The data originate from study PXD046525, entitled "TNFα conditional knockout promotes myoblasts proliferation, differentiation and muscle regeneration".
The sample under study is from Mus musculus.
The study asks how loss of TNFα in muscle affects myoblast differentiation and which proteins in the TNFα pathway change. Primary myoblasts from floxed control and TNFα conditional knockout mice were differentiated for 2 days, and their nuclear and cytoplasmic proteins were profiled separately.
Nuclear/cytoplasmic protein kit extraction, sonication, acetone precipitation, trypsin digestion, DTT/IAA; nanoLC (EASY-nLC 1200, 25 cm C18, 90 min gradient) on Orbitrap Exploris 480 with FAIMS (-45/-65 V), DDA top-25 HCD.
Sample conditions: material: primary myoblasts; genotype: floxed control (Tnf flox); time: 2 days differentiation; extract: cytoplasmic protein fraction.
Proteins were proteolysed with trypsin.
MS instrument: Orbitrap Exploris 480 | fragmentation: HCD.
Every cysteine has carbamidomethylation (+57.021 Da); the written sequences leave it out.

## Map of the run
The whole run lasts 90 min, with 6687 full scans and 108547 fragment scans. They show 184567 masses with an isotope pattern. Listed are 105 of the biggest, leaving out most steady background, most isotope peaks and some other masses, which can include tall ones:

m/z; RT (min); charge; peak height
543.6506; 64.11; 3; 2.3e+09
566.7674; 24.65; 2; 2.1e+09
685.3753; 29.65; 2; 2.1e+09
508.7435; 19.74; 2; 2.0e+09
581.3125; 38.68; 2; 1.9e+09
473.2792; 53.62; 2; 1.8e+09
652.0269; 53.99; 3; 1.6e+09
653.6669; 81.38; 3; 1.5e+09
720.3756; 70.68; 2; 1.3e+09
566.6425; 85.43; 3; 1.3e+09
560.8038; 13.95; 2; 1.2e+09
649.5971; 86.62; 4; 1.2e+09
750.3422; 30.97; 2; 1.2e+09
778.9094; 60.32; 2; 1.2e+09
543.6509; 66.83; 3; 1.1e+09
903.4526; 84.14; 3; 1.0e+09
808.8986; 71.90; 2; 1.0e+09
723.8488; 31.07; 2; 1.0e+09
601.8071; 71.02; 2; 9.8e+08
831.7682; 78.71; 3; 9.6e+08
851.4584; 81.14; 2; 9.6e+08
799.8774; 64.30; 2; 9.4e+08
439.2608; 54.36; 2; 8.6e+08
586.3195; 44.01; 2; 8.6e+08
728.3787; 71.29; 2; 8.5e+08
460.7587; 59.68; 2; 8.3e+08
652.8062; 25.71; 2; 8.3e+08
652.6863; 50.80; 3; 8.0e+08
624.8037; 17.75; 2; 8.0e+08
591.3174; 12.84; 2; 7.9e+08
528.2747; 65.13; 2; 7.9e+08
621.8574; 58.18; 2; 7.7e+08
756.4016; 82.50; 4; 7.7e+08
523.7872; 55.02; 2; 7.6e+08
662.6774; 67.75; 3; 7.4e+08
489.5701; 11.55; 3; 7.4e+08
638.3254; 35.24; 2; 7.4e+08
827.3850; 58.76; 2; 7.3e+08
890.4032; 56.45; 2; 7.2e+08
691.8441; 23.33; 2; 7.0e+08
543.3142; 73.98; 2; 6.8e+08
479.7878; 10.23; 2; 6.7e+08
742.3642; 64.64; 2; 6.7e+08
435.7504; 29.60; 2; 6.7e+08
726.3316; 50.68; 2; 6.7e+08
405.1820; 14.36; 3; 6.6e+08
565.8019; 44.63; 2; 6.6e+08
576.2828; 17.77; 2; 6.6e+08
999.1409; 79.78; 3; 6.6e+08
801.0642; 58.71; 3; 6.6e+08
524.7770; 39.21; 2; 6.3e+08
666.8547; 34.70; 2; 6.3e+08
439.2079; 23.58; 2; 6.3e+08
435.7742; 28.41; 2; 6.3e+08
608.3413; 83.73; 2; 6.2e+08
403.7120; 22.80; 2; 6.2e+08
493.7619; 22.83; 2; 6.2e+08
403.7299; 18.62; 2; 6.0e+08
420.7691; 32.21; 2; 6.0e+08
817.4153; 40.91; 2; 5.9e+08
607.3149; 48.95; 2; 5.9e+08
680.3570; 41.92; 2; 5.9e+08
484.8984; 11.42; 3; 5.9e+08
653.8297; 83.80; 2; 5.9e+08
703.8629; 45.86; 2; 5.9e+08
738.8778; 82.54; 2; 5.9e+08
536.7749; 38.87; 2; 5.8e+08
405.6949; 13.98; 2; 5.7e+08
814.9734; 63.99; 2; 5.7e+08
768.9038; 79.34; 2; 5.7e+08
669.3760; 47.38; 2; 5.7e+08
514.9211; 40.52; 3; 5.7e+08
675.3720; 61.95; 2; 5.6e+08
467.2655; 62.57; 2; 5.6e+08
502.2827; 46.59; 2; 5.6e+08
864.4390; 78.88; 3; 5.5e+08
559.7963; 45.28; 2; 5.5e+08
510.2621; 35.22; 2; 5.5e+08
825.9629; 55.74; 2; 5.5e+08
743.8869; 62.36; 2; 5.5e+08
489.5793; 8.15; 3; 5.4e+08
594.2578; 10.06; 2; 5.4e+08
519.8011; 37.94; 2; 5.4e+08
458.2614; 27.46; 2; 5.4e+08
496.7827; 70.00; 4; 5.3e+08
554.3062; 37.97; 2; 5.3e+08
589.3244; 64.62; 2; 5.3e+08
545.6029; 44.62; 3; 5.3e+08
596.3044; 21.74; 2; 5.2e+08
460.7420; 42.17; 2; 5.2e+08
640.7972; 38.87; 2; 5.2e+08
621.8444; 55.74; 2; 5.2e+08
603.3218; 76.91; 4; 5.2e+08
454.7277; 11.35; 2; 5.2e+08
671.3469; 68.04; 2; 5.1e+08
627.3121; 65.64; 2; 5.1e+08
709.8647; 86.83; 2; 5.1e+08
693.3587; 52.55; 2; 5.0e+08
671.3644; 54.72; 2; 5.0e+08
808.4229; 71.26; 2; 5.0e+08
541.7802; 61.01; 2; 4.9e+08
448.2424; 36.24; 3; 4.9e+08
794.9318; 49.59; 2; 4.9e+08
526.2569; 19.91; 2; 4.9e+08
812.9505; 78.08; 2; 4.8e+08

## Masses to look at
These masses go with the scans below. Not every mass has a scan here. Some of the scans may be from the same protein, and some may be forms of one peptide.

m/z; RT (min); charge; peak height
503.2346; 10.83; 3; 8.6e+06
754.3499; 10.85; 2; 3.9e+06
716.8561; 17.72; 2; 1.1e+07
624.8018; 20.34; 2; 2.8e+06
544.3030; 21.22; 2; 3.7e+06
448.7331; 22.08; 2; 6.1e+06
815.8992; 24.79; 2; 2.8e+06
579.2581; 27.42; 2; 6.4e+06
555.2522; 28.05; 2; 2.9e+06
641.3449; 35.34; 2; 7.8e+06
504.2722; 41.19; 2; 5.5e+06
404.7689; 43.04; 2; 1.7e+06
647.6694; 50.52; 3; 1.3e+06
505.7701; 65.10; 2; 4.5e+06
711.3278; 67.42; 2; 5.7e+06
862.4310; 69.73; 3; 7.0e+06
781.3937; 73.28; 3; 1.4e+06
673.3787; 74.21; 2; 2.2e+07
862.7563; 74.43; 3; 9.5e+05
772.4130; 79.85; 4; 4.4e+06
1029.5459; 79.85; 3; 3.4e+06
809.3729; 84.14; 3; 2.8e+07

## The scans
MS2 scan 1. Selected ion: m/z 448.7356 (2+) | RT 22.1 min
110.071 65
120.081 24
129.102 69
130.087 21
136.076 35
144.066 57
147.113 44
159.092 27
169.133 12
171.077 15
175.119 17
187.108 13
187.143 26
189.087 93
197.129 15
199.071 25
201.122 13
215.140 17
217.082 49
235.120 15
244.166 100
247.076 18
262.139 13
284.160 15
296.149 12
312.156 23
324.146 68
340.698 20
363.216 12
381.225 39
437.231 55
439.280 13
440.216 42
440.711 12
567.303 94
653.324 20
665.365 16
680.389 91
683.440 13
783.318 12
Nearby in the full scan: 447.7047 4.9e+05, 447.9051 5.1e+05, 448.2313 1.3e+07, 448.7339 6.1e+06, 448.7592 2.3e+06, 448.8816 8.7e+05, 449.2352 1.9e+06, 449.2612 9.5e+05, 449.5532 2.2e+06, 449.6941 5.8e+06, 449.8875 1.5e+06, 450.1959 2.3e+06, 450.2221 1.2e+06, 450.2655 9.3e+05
Fragment ions: 244.166 (y2), 567.303 (y4), 189.087 (a2), 680.389 (y5), 129.102 (y1-H2O), 324.146 (int(WH)), 110.071 (Imm-H), 437.231 (int(LWH)), 217.082 (b2), 147.113 (y1), 381.225 (y3), 159.092 (Imm-W), 187.143 (int(TL-CO)), 199.071 (b2-H2O), 312.156 (b3-H2O), 130.087 (y1-NH3), 340.698 (y5++), 215.140 (int(TL)), 197.129 (int(TL-H2O)), 235.120 (int(HP)), 296.149 (int(WH-CO)), 363.216 (y3-H2O)
Leading candidate: DTLWHPK
Confidence: 0.98
Protein: Erbin (Erbin, Q80TH2)

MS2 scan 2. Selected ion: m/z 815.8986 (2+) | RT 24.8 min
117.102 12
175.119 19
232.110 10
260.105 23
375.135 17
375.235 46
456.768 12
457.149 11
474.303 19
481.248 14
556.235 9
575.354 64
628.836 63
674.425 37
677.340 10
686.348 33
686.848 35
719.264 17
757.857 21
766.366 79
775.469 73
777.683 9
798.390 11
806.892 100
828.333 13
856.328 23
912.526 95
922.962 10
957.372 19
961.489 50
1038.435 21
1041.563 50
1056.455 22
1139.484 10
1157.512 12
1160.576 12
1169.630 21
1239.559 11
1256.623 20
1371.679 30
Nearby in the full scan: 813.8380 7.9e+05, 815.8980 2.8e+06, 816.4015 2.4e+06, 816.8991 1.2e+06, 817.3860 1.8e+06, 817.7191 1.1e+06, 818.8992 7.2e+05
Fragment ions: 806.892 (precursor-H2O++), 912.526 (y8), 766.366 (y13++), 775.469 (y7), 575.354 (y5), 628.836 (y11++), 1041.563 (y9), 375.235 (y3), 674.425 (y6), 686.848 (y12++ isotope), 686.348 (y12++), 1371.679 (y12), 856.328 (b7), 260.105 (b2), 1056.455 (b9), 1169.630 (y10), 1038.435 (b9-H2O), 757.857 (y13-NH3++), 957.372 (b8), 175.119 (y1), 474.303 (y4), 719.264 (b6), 375.135 (b3), 828.333 (a7), 456.768 (y8++), 1157.512 (b10), 1139.484 (b10-H2O), 677.340 (y12-H2O++), 232.110 (a2)
Leading candidate: VCDSQEHTVTVSLR
Confidence: 0.99
Protein: Growth arrest-specific protein 6 (Gas6, Q61592)

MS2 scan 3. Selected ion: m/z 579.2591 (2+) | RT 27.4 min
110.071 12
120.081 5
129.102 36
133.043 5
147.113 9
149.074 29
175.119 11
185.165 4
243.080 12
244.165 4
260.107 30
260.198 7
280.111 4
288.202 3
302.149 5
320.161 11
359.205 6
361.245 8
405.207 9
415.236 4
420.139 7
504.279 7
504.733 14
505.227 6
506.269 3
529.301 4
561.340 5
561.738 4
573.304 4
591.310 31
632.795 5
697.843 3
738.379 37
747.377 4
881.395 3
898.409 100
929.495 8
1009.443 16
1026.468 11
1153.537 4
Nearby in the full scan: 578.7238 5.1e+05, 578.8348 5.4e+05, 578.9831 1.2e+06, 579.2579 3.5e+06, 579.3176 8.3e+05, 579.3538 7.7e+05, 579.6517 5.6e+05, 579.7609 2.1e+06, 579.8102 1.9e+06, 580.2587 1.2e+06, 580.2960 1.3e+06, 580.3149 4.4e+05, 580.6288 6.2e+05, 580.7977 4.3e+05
Fragment ions: 898.409 (y7), 738.379 (y6), 591.310 (y5), 260.107 (b2), 1009.443 (y8-NH3), 504.733 (y8-H2O++), 243.080 (b2-NH3), 1026.468 (y8), 175.119 (y1), 405.207 (y3), 420.139 (b3), 504.279 (y4), 505.227 (y8-NH3++), 133.043 (Imm-C(cam)), 120.081 (Imm-F), 573.304 (y5-H2O)
Leading candidate: MQCFSVTER
Confidence: 0.99
Protein: Growth arrest-specific protein 6 (Gas6, Q61592)

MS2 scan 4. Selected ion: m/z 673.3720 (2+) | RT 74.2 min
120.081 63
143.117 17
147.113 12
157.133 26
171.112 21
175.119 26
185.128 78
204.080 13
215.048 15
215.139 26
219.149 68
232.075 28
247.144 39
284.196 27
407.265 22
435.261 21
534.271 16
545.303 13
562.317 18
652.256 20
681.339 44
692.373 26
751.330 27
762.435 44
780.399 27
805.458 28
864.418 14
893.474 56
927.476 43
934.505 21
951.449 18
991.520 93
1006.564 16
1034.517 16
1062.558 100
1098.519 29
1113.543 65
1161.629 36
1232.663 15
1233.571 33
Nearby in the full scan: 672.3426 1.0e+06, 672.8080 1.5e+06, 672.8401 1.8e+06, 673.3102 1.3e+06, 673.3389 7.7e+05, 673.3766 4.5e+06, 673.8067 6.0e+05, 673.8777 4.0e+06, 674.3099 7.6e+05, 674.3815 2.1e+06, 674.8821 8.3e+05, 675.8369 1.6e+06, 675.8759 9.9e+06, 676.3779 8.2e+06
Fragment ions: 1062.558 (y9), 991.520 (y8), 185.128 (b2), 120.081 (Imm-F), 1161.629 (y10), 805.458 (y6), 284.196 (b3), 692.373 (y5), 157.133 (a2), 175.119 (y1), 171.112 (int(AV)), 934.505 (y7), 143.117 (int(AV-CO)), 1232.663 (y11), 545.303 (y4)
Leading candidate: IAVAGELFQLER
Confidence: 0.90
Protein: Growth arrest-specific protein 6 (Gas6, Q61592)

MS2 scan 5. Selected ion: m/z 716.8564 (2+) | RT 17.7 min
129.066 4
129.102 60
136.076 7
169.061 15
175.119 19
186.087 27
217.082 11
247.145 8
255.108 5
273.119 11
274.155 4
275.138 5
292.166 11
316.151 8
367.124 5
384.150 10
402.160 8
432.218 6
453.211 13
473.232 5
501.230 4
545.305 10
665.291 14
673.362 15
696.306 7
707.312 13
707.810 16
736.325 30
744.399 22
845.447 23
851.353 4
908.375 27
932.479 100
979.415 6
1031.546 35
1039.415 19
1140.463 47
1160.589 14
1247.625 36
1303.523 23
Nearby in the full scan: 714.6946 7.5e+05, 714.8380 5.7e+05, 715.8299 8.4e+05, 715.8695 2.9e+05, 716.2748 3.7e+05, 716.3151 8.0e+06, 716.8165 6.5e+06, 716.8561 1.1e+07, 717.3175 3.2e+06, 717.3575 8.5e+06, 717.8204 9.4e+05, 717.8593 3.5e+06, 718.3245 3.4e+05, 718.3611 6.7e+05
Fragment ions: 932.479 (y8), 1247.625 (y11), 1031.546 (y9), 186.087 (b2), 845.447 (y7), 744.399 (y6), 175.119 (y1), 673.362 (y5), 169.061 (b2-NH3), 1160.589 (y10), 217.082 (int(SE)), 273.119 (b3), 545.305 (y4), 384.150 (b4-H2O), 316.151 (int(SEV)), 402.160 (b4), 432.218 (y3), 255.108 (b3-H2O), 473.232 (a5), 501.230 (b5)
Leading candidate: GQSEVSTAQLQER
Confidence: 0.99
Protein: Growth arrest-specific protein 6 (Gas6, Q61592)

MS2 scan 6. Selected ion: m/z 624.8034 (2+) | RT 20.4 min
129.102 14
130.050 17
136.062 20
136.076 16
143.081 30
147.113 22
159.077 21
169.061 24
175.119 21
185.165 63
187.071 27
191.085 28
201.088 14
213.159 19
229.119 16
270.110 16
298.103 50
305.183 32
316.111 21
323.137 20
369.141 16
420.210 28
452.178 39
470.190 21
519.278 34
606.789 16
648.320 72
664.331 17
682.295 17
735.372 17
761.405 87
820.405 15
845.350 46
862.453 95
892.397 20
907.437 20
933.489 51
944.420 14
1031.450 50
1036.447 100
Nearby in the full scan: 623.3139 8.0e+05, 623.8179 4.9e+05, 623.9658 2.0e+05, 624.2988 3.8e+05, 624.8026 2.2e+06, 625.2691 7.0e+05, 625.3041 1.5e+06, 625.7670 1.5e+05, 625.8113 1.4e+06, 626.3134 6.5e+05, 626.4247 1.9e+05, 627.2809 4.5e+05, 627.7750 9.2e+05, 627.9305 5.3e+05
Fragment ions: 862.453 (y8), 761.405 (y7), 648.320 (y6), 933.489 (y9), 298.103 (b3-H2O), 519.278 (y5), 305.183 (y3), 420.210 (y4), 187.071 (b2), 169.061 (b2-H2O), 147.113 (y1), 159.077 (a2), 316.111 (b3), 470.190 (b5-H2O), 369.141 (b4-H2O), 229.119 (int(EV)), 944.420 (b9), 201.088 (int(EA)), 129.102 (y1-H2O)
Leading candidate: EGEATLEVDGTK
Confidence: 0.99
Protein: Growth arrest-specific protein 6 (Gas6, Q61592)

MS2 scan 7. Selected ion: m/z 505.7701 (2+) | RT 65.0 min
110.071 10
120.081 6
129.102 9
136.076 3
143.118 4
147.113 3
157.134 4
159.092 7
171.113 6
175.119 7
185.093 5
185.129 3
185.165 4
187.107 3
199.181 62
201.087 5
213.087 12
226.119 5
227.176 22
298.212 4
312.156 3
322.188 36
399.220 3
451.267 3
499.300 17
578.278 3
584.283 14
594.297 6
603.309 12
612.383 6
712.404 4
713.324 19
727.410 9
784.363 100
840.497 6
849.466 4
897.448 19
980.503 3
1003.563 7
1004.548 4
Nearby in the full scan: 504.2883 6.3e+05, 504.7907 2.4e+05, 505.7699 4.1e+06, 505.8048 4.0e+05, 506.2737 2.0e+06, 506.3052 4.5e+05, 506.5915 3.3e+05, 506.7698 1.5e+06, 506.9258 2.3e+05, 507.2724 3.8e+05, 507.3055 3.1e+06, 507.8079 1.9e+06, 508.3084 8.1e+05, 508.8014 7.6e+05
Fragment ions: 784.363 (y6), 199.181 (a2), 322.188 (y2), 227.176 (b2), 897.448 (y7), 713.324 (y5), 584.283 (y4), 175.119 (y1), 120.081 (Imm-F), 201.087 (int(AE)), 157.134 (int(LA-CO)), 298.212 (b3), 185.129 (int(LA))
Leading candidate: LLAEFDFR
Confidence: 0.99
Protein: Growth arrest-specific protein 6 (Gas6, Q61592)

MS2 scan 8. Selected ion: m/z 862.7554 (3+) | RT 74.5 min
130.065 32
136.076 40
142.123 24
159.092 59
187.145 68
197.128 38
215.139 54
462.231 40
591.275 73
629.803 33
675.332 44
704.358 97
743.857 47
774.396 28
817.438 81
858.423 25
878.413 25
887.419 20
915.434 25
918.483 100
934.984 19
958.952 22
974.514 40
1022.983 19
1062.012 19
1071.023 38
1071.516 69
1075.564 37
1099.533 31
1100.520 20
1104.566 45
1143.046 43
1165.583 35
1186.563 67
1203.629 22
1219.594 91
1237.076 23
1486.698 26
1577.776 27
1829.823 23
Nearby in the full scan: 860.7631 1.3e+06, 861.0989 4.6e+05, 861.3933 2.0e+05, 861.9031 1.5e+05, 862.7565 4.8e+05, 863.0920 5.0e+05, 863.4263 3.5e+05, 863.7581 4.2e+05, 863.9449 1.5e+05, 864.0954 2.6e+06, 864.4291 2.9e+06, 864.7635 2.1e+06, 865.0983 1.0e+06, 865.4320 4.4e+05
Fragment ions: 1071.516 (y18++ isotope), 187.145 (a2), 1186.563 (y21++), 159.092 (Imm-W), 215.139 (b2), 675.332 (y5), 1143.046 (y20++), 974.514 (y8), 1071.023 (y18++), 197.128 (b2-H2O), 1075.564 (y9), 1099.533 (y19++), 774.396 (y6), 1577.776 (y13), 915.434 (y15++), 1237.076 (y22++), 1203.629 (y10), 1062.012 (y18-H2O++)
Leading candidate: ITSSGPTIN(+0.98)HGMWQTISVEELER
Confidence: 0.95
Protein: Growth arrest-specific protein 6 (Gas6, Q61592)

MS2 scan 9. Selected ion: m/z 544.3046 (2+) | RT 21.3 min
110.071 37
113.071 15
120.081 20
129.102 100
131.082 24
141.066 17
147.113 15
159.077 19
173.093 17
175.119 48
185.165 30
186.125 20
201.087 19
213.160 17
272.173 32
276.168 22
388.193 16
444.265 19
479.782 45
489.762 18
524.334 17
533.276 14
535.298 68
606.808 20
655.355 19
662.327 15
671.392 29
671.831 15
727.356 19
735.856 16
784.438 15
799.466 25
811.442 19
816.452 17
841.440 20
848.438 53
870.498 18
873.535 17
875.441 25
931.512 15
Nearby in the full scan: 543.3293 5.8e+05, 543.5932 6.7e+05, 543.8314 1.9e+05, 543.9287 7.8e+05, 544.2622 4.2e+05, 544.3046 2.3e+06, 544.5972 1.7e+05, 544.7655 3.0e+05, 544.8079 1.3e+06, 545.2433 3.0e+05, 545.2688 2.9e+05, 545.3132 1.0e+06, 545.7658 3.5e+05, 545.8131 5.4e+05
Fragment ions: 535.298 (precursor-H2O++), 175.119 (y1), 479.782 (y8++), 272.173 (y2), 799.466 (y6-NH3), 120.081 (Imm-F), 444.265 (y7++), 201.087 (b2), 870.498 (y7-NH3), 173.093 (a2), 524.334 (y4-NH3)
Leading candidate: EAAQFLRPR
Confidence: 0.95
Protein: Growth arrest-specific protein 6 (Gas6, Q61592)

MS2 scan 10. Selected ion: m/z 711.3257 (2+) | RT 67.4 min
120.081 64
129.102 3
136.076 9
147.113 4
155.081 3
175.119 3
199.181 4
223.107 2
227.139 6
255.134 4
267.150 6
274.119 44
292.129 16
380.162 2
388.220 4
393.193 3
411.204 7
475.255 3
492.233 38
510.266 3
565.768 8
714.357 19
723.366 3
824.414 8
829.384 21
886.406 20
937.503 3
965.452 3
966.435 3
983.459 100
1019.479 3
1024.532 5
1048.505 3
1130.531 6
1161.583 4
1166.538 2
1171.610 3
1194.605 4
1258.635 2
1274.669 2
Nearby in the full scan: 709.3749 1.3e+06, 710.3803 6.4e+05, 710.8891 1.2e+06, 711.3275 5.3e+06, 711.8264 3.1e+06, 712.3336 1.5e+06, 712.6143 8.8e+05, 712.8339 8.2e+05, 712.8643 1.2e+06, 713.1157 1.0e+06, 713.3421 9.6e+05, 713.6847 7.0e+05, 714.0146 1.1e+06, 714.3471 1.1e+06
Fragment ions: 983.459 (y9), 120.081 (Imm-F), 274.119 (b3-H2O), 492.233 (y9++), 829.384 (y7), 886.406 (y8), 714.357 (y6), 292.129 (b3), 136.076 (Imm-Y), 565.768 (y10++), 1130.531 (y10), 155.081 (int(PG)), 965.452 (y9-H2O), 966.435 (y9-NH3), 510.266 (y4), 175.119 (y1)
Leading candidate: GSFFPGN(+0.98)GFATYR
Confidence: 0.99
Protein: Growth arrest-specific protein 6 (Gas6, Q61592)

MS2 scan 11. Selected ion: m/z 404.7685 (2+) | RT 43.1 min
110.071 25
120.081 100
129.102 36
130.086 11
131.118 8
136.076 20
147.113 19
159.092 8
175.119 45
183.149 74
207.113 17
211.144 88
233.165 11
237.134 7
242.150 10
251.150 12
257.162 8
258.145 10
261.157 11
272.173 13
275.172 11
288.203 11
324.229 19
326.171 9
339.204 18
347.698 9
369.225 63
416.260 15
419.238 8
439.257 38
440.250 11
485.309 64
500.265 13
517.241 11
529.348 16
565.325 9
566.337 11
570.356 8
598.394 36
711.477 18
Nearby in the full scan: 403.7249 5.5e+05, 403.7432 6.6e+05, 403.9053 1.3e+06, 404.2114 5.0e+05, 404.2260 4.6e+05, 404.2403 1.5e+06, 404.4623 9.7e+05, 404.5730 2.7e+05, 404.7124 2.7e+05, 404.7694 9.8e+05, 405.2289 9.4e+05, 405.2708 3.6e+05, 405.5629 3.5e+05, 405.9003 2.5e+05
Fragment ions: 211.144 (b2), 183.149 (a2), 485.309 (y4), 598.394 (y5), 129.102 (y1-H2O), 324.229 (b3), 147.113 (y1), 711.477 (y6), 339.204 (int(PLQ)), 130.086 (y1-NH3), 275.172 (y2), 258.145 (y2-NH3), 257.162 (y2-H2O)
Leading candidate: PLIPLQK
Confidence: 0.99
Protein: Erbin (Erbin, Q80TH2)

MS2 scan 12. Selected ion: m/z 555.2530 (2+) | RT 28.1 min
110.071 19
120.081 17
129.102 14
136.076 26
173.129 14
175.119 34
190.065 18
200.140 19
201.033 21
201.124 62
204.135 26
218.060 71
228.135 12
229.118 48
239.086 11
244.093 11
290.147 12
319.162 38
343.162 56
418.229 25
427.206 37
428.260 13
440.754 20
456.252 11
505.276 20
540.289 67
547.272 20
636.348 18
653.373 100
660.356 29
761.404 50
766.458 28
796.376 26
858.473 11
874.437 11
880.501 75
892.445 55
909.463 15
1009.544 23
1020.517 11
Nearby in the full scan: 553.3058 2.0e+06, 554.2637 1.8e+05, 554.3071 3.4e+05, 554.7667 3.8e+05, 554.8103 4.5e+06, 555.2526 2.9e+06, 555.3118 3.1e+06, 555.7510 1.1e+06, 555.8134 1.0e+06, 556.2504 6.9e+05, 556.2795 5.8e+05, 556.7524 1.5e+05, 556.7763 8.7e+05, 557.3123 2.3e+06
Fragment ions: 218.060 (b2), 892.445 (y8), 761.404 (y7), 319.162 (y3), 660.356 (y6), 204.135 (y2), 418.229 (y4), 547.272 (y5), 190.065 (a2), 129.102 (y1-H2O), 874.437 (y8-H2O)
Leading candidate: GCMTLEVN(+0.98)GK
Confidence: 0.99
Protein: Growth arrest-specific protein 6 (Gas6, Q61592)

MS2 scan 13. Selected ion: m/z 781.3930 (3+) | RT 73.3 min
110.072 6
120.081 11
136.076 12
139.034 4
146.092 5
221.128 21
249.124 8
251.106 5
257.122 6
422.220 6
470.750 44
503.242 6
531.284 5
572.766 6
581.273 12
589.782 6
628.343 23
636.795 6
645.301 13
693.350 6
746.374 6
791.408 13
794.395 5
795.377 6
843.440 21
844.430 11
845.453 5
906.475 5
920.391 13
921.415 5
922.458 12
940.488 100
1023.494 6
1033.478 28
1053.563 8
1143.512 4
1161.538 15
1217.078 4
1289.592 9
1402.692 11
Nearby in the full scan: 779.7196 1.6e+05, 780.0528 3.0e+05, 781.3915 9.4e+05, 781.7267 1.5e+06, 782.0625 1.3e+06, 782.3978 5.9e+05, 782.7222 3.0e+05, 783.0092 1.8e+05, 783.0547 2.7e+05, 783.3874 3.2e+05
Fragment ions: 940.488 (y8), 470.750 (y8++), 1033.478 (b9), 843.440 (y7), 221.128 (a2), 1161.538 (b10), 920.391 (b8), 645.301 (b11++), 136.076 (Imm-Y), 581.273 (b10++), 120.081 (Imm-F), 1402.692 (b12), 1289.592 (b11), 1053.563 (y9), 249.124 (b2), 636.795 (b11-NH3++), 422.220 (y7++), 572.766 (b10-NH3++), 110.072 (Imm-H), 746.374 (y6), 1143.512 (b10-H2O)
Leading candidate: TFAADHNYLQQLPPEIGNWK
Confidence: 0.90
Protein: Erbin (Erbin, Q80TH2)

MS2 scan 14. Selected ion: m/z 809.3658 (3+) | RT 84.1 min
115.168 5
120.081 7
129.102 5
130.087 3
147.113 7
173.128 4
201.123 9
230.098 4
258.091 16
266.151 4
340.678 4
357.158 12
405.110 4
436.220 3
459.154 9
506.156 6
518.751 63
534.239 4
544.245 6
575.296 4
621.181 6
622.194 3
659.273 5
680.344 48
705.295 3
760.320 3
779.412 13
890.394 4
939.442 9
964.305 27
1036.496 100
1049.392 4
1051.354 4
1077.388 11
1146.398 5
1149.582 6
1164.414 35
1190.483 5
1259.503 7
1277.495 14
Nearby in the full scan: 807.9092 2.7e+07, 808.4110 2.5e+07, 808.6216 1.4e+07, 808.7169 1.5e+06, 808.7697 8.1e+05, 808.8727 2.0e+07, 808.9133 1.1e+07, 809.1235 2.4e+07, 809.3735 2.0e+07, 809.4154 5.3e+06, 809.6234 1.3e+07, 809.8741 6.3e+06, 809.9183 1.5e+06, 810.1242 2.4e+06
Fragment ions: 1036.496 (y9), 518.751 (y9++), 680.344 (y6), 1164.414 (b10), 258.091 (int(PC)), 1277.495 (b11), 779.412 (y7), 357.158 (int(PCV)), 201.123 (b2), 939.442 (y8), 459.154 (int(PDMD)), 1259.503 (b11-H2O), 147.113 (y1), 120.081 (Imm-F), 544.245 (b5), 1149.582 (y10), 506.156 (int(DTCE)), 659.273 (b6), 129.102 (y1-H2O), 1146.398 (b10-H2O), 405.110 (int(CED)), 1049.392 (b9), 534.239 (int(PFSMA)), 575.296 (y10++), 340.678 (y6++), 173.128 (a2), 760.320 (b7), 130.087 (y1-NH3), 436.220 (y4)
Leading candidate: LSPDMDTCEDILPCVPFSMAK
Confidence: 0.99
Protein: Growth arrest-specific protein 6 (Gas6, Q61592)

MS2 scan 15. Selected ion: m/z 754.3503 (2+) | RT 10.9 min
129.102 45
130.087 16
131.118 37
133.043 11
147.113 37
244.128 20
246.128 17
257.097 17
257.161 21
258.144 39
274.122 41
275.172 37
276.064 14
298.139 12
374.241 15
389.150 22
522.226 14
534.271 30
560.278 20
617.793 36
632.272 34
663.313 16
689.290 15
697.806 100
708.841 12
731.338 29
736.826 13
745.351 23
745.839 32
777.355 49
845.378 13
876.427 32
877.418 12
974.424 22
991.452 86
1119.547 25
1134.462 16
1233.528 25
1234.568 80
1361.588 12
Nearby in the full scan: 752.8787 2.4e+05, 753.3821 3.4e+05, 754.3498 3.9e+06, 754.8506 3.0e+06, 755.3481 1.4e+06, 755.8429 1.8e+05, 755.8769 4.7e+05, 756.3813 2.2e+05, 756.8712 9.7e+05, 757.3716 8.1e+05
Fragment ions: 697.806 (y11++), 991.452 (y8), 1234.568 (y10), 777.355 (y6), 129.102 (y1-H2O), 274.122 (b2), 258.144 (y2-NH3), 275.172 (y2), 147.113 (y1), 617.793 (y10++), 632.272 (b5), 876.427 (y7), 745.839 (precursor-NH3++), 534.271 (y4), 731.338 (b6), 1233.528 (b10), 1119.547 (y9), 745.351 (precursor-H2O++), 974.424 (b8), 389.150 (b3), 257.161 (y2-H2O), 244.128 (int(DK)), 560.278 (y9++), 246.128 (a2), 663.313 (y5), 130.087 (y1-NH3), 1134.462 (b9), 374.241 (y3), 689.290 (y11-NH3++), 276.064 (int(CD)), 845.378 (b7), 1361.588 (b11), 133.043 (Imm-C(cam))
Leading candidate: LCDKDVNECVQK
Confidence: 0.99
Protein: Growth arrest-specific protein 6 (Gas6, Q61592)

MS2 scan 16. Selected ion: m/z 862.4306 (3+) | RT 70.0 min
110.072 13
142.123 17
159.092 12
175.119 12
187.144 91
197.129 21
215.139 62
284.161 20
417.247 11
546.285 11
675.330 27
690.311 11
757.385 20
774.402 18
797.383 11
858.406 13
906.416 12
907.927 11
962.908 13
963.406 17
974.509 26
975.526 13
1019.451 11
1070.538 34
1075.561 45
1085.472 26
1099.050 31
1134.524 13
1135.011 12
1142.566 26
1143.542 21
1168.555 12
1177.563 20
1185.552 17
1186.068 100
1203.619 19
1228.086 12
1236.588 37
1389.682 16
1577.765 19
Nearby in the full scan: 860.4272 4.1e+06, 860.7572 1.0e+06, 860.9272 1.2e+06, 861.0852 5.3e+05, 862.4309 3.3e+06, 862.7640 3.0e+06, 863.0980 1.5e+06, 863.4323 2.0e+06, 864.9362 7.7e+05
Against scan 8, this peptide measures about 0.97 Da lighter. The peaks in common include that scan's b2, y5, y6, y8, y9, y10 and y13. Shifted by that mass, divided by the ion's charge: that scan's y18++ to 1070.538, y19++ to 1099.050, y20++ to 1142.566, y21++ to 1186.068, y22++ to 1236.588.
Fragment ions: 1186.068 (y21++), 187.144 (a2), 215.139 (b2), 1075.561 (y9), 1236.588 (y22++), 1070.538 (y18++), 1099.050 (y19++), 675.330 (y5), 974.509 (y8), 1142.566 (y20++), 197.129 (b2-H2O), 757.385 (y6-NH3), 284.161 (b3-H2O), 1177.563 (y21-NH3++), 1203.619 (y10), 1577.765 (y13), 774.402 (y6), 1389.682 (y11), 110.072 (Imm-H), 159.092 (Imm-W), 175.119 (y1), 1228.086 (y22-NH3++), 906.416 (y15-NH3++), 546.285 (y4), 797.383 (b15-H2O++), 417.247 (y3)
Leading candidate: ITSSGPTINHGMWQTISVEELER
Confidence: 0.99
Protein: Growth arrest-specific protein 6 (Gas6, Q61592)

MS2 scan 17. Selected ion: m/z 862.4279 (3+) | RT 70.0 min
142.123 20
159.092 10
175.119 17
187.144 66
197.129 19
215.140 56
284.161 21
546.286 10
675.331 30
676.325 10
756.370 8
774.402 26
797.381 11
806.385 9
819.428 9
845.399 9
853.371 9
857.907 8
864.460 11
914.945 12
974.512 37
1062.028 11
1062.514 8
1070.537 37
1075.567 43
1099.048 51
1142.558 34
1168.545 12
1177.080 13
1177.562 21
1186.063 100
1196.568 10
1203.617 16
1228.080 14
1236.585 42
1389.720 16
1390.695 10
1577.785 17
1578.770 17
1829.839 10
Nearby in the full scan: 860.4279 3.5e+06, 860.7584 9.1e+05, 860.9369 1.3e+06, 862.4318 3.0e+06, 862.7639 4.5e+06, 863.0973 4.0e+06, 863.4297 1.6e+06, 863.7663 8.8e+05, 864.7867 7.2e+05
Same precursor as scan 16 and at about the same time. The peaks in common include that scan's y9, y10, y13, y18++, y19++, y20++, y21++ and y22++.
Fragment ions: 1186.063 (y21++), 187.144 (a2), 215.140 (b2), 1099.048 (y19++), 1075.567 (y9), 1236.585 (y22++), 974.512 (y8), 1070.537 (y18++), 1142.558 (y20++), 675.331 (y5), 774.402 (y6), 1177.562 (y21-NH3++), 284.161 (b3-H2O), 197.129 (b2-H2O), 1577.785 (y13), 175.119 (y1), 1389.720 (y11), 1203.617 (y10), 1228.080 (y22-NH3++), 1177.080 (y21-H2O++), 914.945 (y15++), 1062.028 (y18-NH3++), 797.381 (b15-H2O++), 159.092 (Imm-W), 1196.568 (b12), 546.286 (y4), 806.385 (b15++), 857.907 (y14++)
Leading candidate: ITSSGPTINHGMWQTISVEELER
Confidence: 0.99
Protein: Growth arrest-specific protein 6 (Gas6, Q61592)

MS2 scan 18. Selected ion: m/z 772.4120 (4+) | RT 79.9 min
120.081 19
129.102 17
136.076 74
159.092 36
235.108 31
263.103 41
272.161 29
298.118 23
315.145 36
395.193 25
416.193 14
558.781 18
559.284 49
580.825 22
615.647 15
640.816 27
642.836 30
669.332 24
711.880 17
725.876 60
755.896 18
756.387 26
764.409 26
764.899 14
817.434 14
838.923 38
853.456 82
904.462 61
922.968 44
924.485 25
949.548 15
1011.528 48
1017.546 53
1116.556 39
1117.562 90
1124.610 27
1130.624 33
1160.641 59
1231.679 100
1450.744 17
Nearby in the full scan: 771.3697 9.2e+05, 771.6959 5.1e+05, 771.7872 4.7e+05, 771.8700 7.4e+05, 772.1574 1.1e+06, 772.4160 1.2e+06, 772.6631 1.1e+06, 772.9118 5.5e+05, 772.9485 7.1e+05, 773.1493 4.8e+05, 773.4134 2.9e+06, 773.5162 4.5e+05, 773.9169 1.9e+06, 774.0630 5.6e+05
Fragment ions: 853.456 (y7), 136.076 (Imm-Y), 725.876 (b14++), 1011.528 (y9), 922.968 (b18-H2O++), 838.923 (b16++), 272.161 (int(ISA)), 1124.610 (y10), 640.816 (b12++), 924.485 (y8), 669.332 (b13++), 120.081 (Imm-F), 1450.744 (b14)
Leading candidate: THLQGSVHTYVGGLPEVSVISAPVTAFYR isolated at M+1
Confidence: 0.90
Protein: Growth arrest-specific protein 6 (Gas6, Q61592)

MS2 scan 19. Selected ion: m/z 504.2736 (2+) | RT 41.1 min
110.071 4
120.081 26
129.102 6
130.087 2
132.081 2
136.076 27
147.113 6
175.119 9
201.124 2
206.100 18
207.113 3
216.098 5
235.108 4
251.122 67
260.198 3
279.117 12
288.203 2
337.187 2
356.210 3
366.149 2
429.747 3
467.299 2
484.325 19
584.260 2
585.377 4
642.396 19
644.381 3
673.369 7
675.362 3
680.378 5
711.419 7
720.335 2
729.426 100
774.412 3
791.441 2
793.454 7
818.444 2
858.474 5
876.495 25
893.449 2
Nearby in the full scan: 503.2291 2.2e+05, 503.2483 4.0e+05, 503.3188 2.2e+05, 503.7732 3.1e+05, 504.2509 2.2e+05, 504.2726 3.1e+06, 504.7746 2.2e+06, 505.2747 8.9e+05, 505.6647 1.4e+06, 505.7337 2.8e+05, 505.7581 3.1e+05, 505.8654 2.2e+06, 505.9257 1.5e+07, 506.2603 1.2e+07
Fragment ions: 729.426 (y7), 251.122 (a2), 120.081 (Imm-F), 876.495 (y8), 642.396 (y6), 484.325 (y4), 279.117 (b2), 175.119 (y1), 711.419 (y7-H2O), 235.108 (int(FS)), 585.377 (y5), 207.113 (int(FS-CO)), 356.210 (y7-H2O++), 429.747 (y8-H2O++), 720.335 (b7), 467.299 (y4-NH3), 288.203 (y2), 366.149 (b3)
Leading candidate: MFSGTPVIR
Confidence: 0.99
Protein: Growth arrest-specific protein 6 (Gas6, Q61592)

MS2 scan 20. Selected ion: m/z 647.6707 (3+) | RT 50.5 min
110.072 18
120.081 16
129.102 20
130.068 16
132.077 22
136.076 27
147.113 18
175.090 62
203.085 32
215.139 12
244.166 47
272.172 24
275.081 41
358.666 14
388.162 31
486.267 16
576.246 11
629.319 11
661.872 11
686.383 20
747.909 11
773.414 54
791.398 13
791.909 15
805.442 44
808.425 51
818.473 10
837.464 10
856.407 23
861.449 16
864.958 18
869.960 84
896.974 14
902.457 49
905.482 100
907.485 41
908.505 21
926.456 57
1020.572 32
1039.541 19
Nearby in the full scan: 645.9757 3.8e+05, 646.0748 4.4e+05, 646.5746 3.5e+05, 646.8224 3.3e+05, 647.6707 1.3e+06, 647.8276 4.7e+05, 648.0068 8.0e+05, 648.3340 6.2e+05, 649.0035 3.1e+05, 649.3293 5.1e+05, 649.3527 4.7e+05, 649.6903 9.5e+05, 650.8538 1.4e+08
Fragment ions: 905.482 (y16++), 869.960 (y15++), 175.090 (a2), 926.456 (b8), 773.414 (y7), 902.457 (y8), 244.166 (y2), 805.442 (y14++), 203.085 (b2), 129.102 (y1-H2O), 686.383 (y6), 1039.541 (b9), 147.113 (y1), 861.449 (y15-NH3++), 486.267 (y4), 896.974 (y16-NH3++), 358.666 (b6++), 661.872 (y12++)
Leading candidate: MAEMRPPLIESSINQPK
Confidence: 0.99
Protein: Erbin (Erbin, Q80TH2)

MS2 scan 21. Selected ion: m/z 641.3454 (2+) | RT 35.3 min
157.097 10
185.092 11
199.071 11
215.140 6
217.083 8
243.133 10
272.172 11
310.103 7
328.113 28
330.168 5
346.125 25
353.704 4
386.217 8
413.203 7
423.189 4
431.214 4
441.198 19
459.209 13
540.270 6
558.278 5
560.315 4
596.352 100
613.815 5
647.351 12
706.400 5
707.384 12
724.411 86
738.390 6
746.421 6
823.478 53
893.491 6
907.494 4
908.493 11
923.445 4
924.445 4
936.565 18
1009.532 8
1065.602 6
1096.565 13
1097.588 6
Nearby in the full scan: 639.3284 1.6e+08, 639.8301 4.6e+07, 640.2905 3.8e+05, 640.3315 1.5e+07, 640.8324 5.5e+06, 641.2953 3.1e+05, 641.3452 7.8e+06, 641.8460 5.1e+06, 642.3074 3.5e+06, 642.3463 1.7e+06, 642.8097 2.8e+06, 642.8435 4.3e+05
Fragment ions: 596.352 (y5), 724.411 (y6), 823.478 (y7), 328.113 (b3-H2O), 346.125 (b3), 441.198 (b4-H2O), 936.565 (y8), 459.209 (b4), 707.384 (y6-NH3), 272.172 (y2), 199.071 (b2-H2O), 243.133 (int(EL)), 217.083 (b2), 386.217 (y3), 1065.602 (y9), 215.140 (int(EL-CO)), 540.270 (b5-H2O), 330.168 (int(SEL)), 558.278 (b5), 431.214 (a4)
Leading candidate: ESELVQPINPR
Confidence: 0.99
Protein: Growth arrest-specific protein 6 (Gas6, Q61592)

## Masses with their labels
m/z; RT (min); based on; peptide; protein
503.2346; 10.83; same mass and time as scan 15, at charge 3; LCDKDVNECVQK; Gas6
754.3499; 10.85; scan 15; LCDKDVNECVQK; Gas6
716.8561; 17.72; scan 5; GQSEVSTAQLQER; Gas6
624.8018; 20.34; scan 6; EGEATLEVDGTK; Gas6
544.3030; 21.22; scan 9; EAAQFLRPR; Gas6
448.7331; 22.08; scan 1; DTLWHPK; Erbin
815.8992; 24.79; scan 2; VCDSQEHTVTVSLR; Gas6
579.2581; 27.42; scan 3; MQCFSVTER; Gas6
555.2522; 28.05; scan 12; GCMTLEVN(+0.98)GK; Gas6
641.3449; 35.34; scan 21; ESELVQPINPR; Gas6
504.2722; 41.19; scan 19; MFSGTPVIR; Gas6
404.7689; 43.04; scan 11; PLIPLQK; Erbin
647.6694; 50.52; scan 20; MAEMRPPLIESSINQPK; Erbin
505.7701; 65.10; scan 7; LLAEFDFR; Gas6
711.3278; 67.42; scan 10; GSFFPGN(+0.98)GFATYR; Gas6
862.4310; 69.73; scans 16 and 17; ITSSGPTINHGMWQTISVEELER; Gas6
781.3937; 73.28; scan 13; TFAADHNYLQQLPPEIGNWK; Erbin
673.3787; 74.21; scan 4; IAVAGELFQLER; Gas6
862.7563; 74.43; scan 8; ITSSGPTIN(+0.98)HGMWQTISVEELER; Gas6
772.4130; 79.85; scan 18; THLQGSVHTYVGGLPEVSVISAPVTAFYR isolated at M+1; Gas6
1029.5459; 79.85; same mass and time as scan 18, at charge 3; THLQGSVHTYVGGLPEVSVISAPVTAFYR isolated at M+1; Gas6
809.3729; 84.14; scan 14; LSPDMDTCEDILPCVPFSMAK; Gas6

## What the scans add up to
- Scans 1, 11, 13 and 20: 4 peptides of Erbin (Erbin, Q80TH2). These scans cover residues 326-345, 405-411, 606-622 and 987-993 of its 1402 residues.
- Scans 2, 3, 4, 5, 6, 7, 8, 9, 10, 12, 14, 15, 16, 17, 18, 19 and 21: 15 peptides of Growth arrest-specific protein 6 (Gas6, Q61592). These scans cover residues 34-42, 149-160, 267-287, 297-305, 316-323, 364-386, 400-411, 427-437, 465-486, 565-603 and 609-647 of its 674 residues.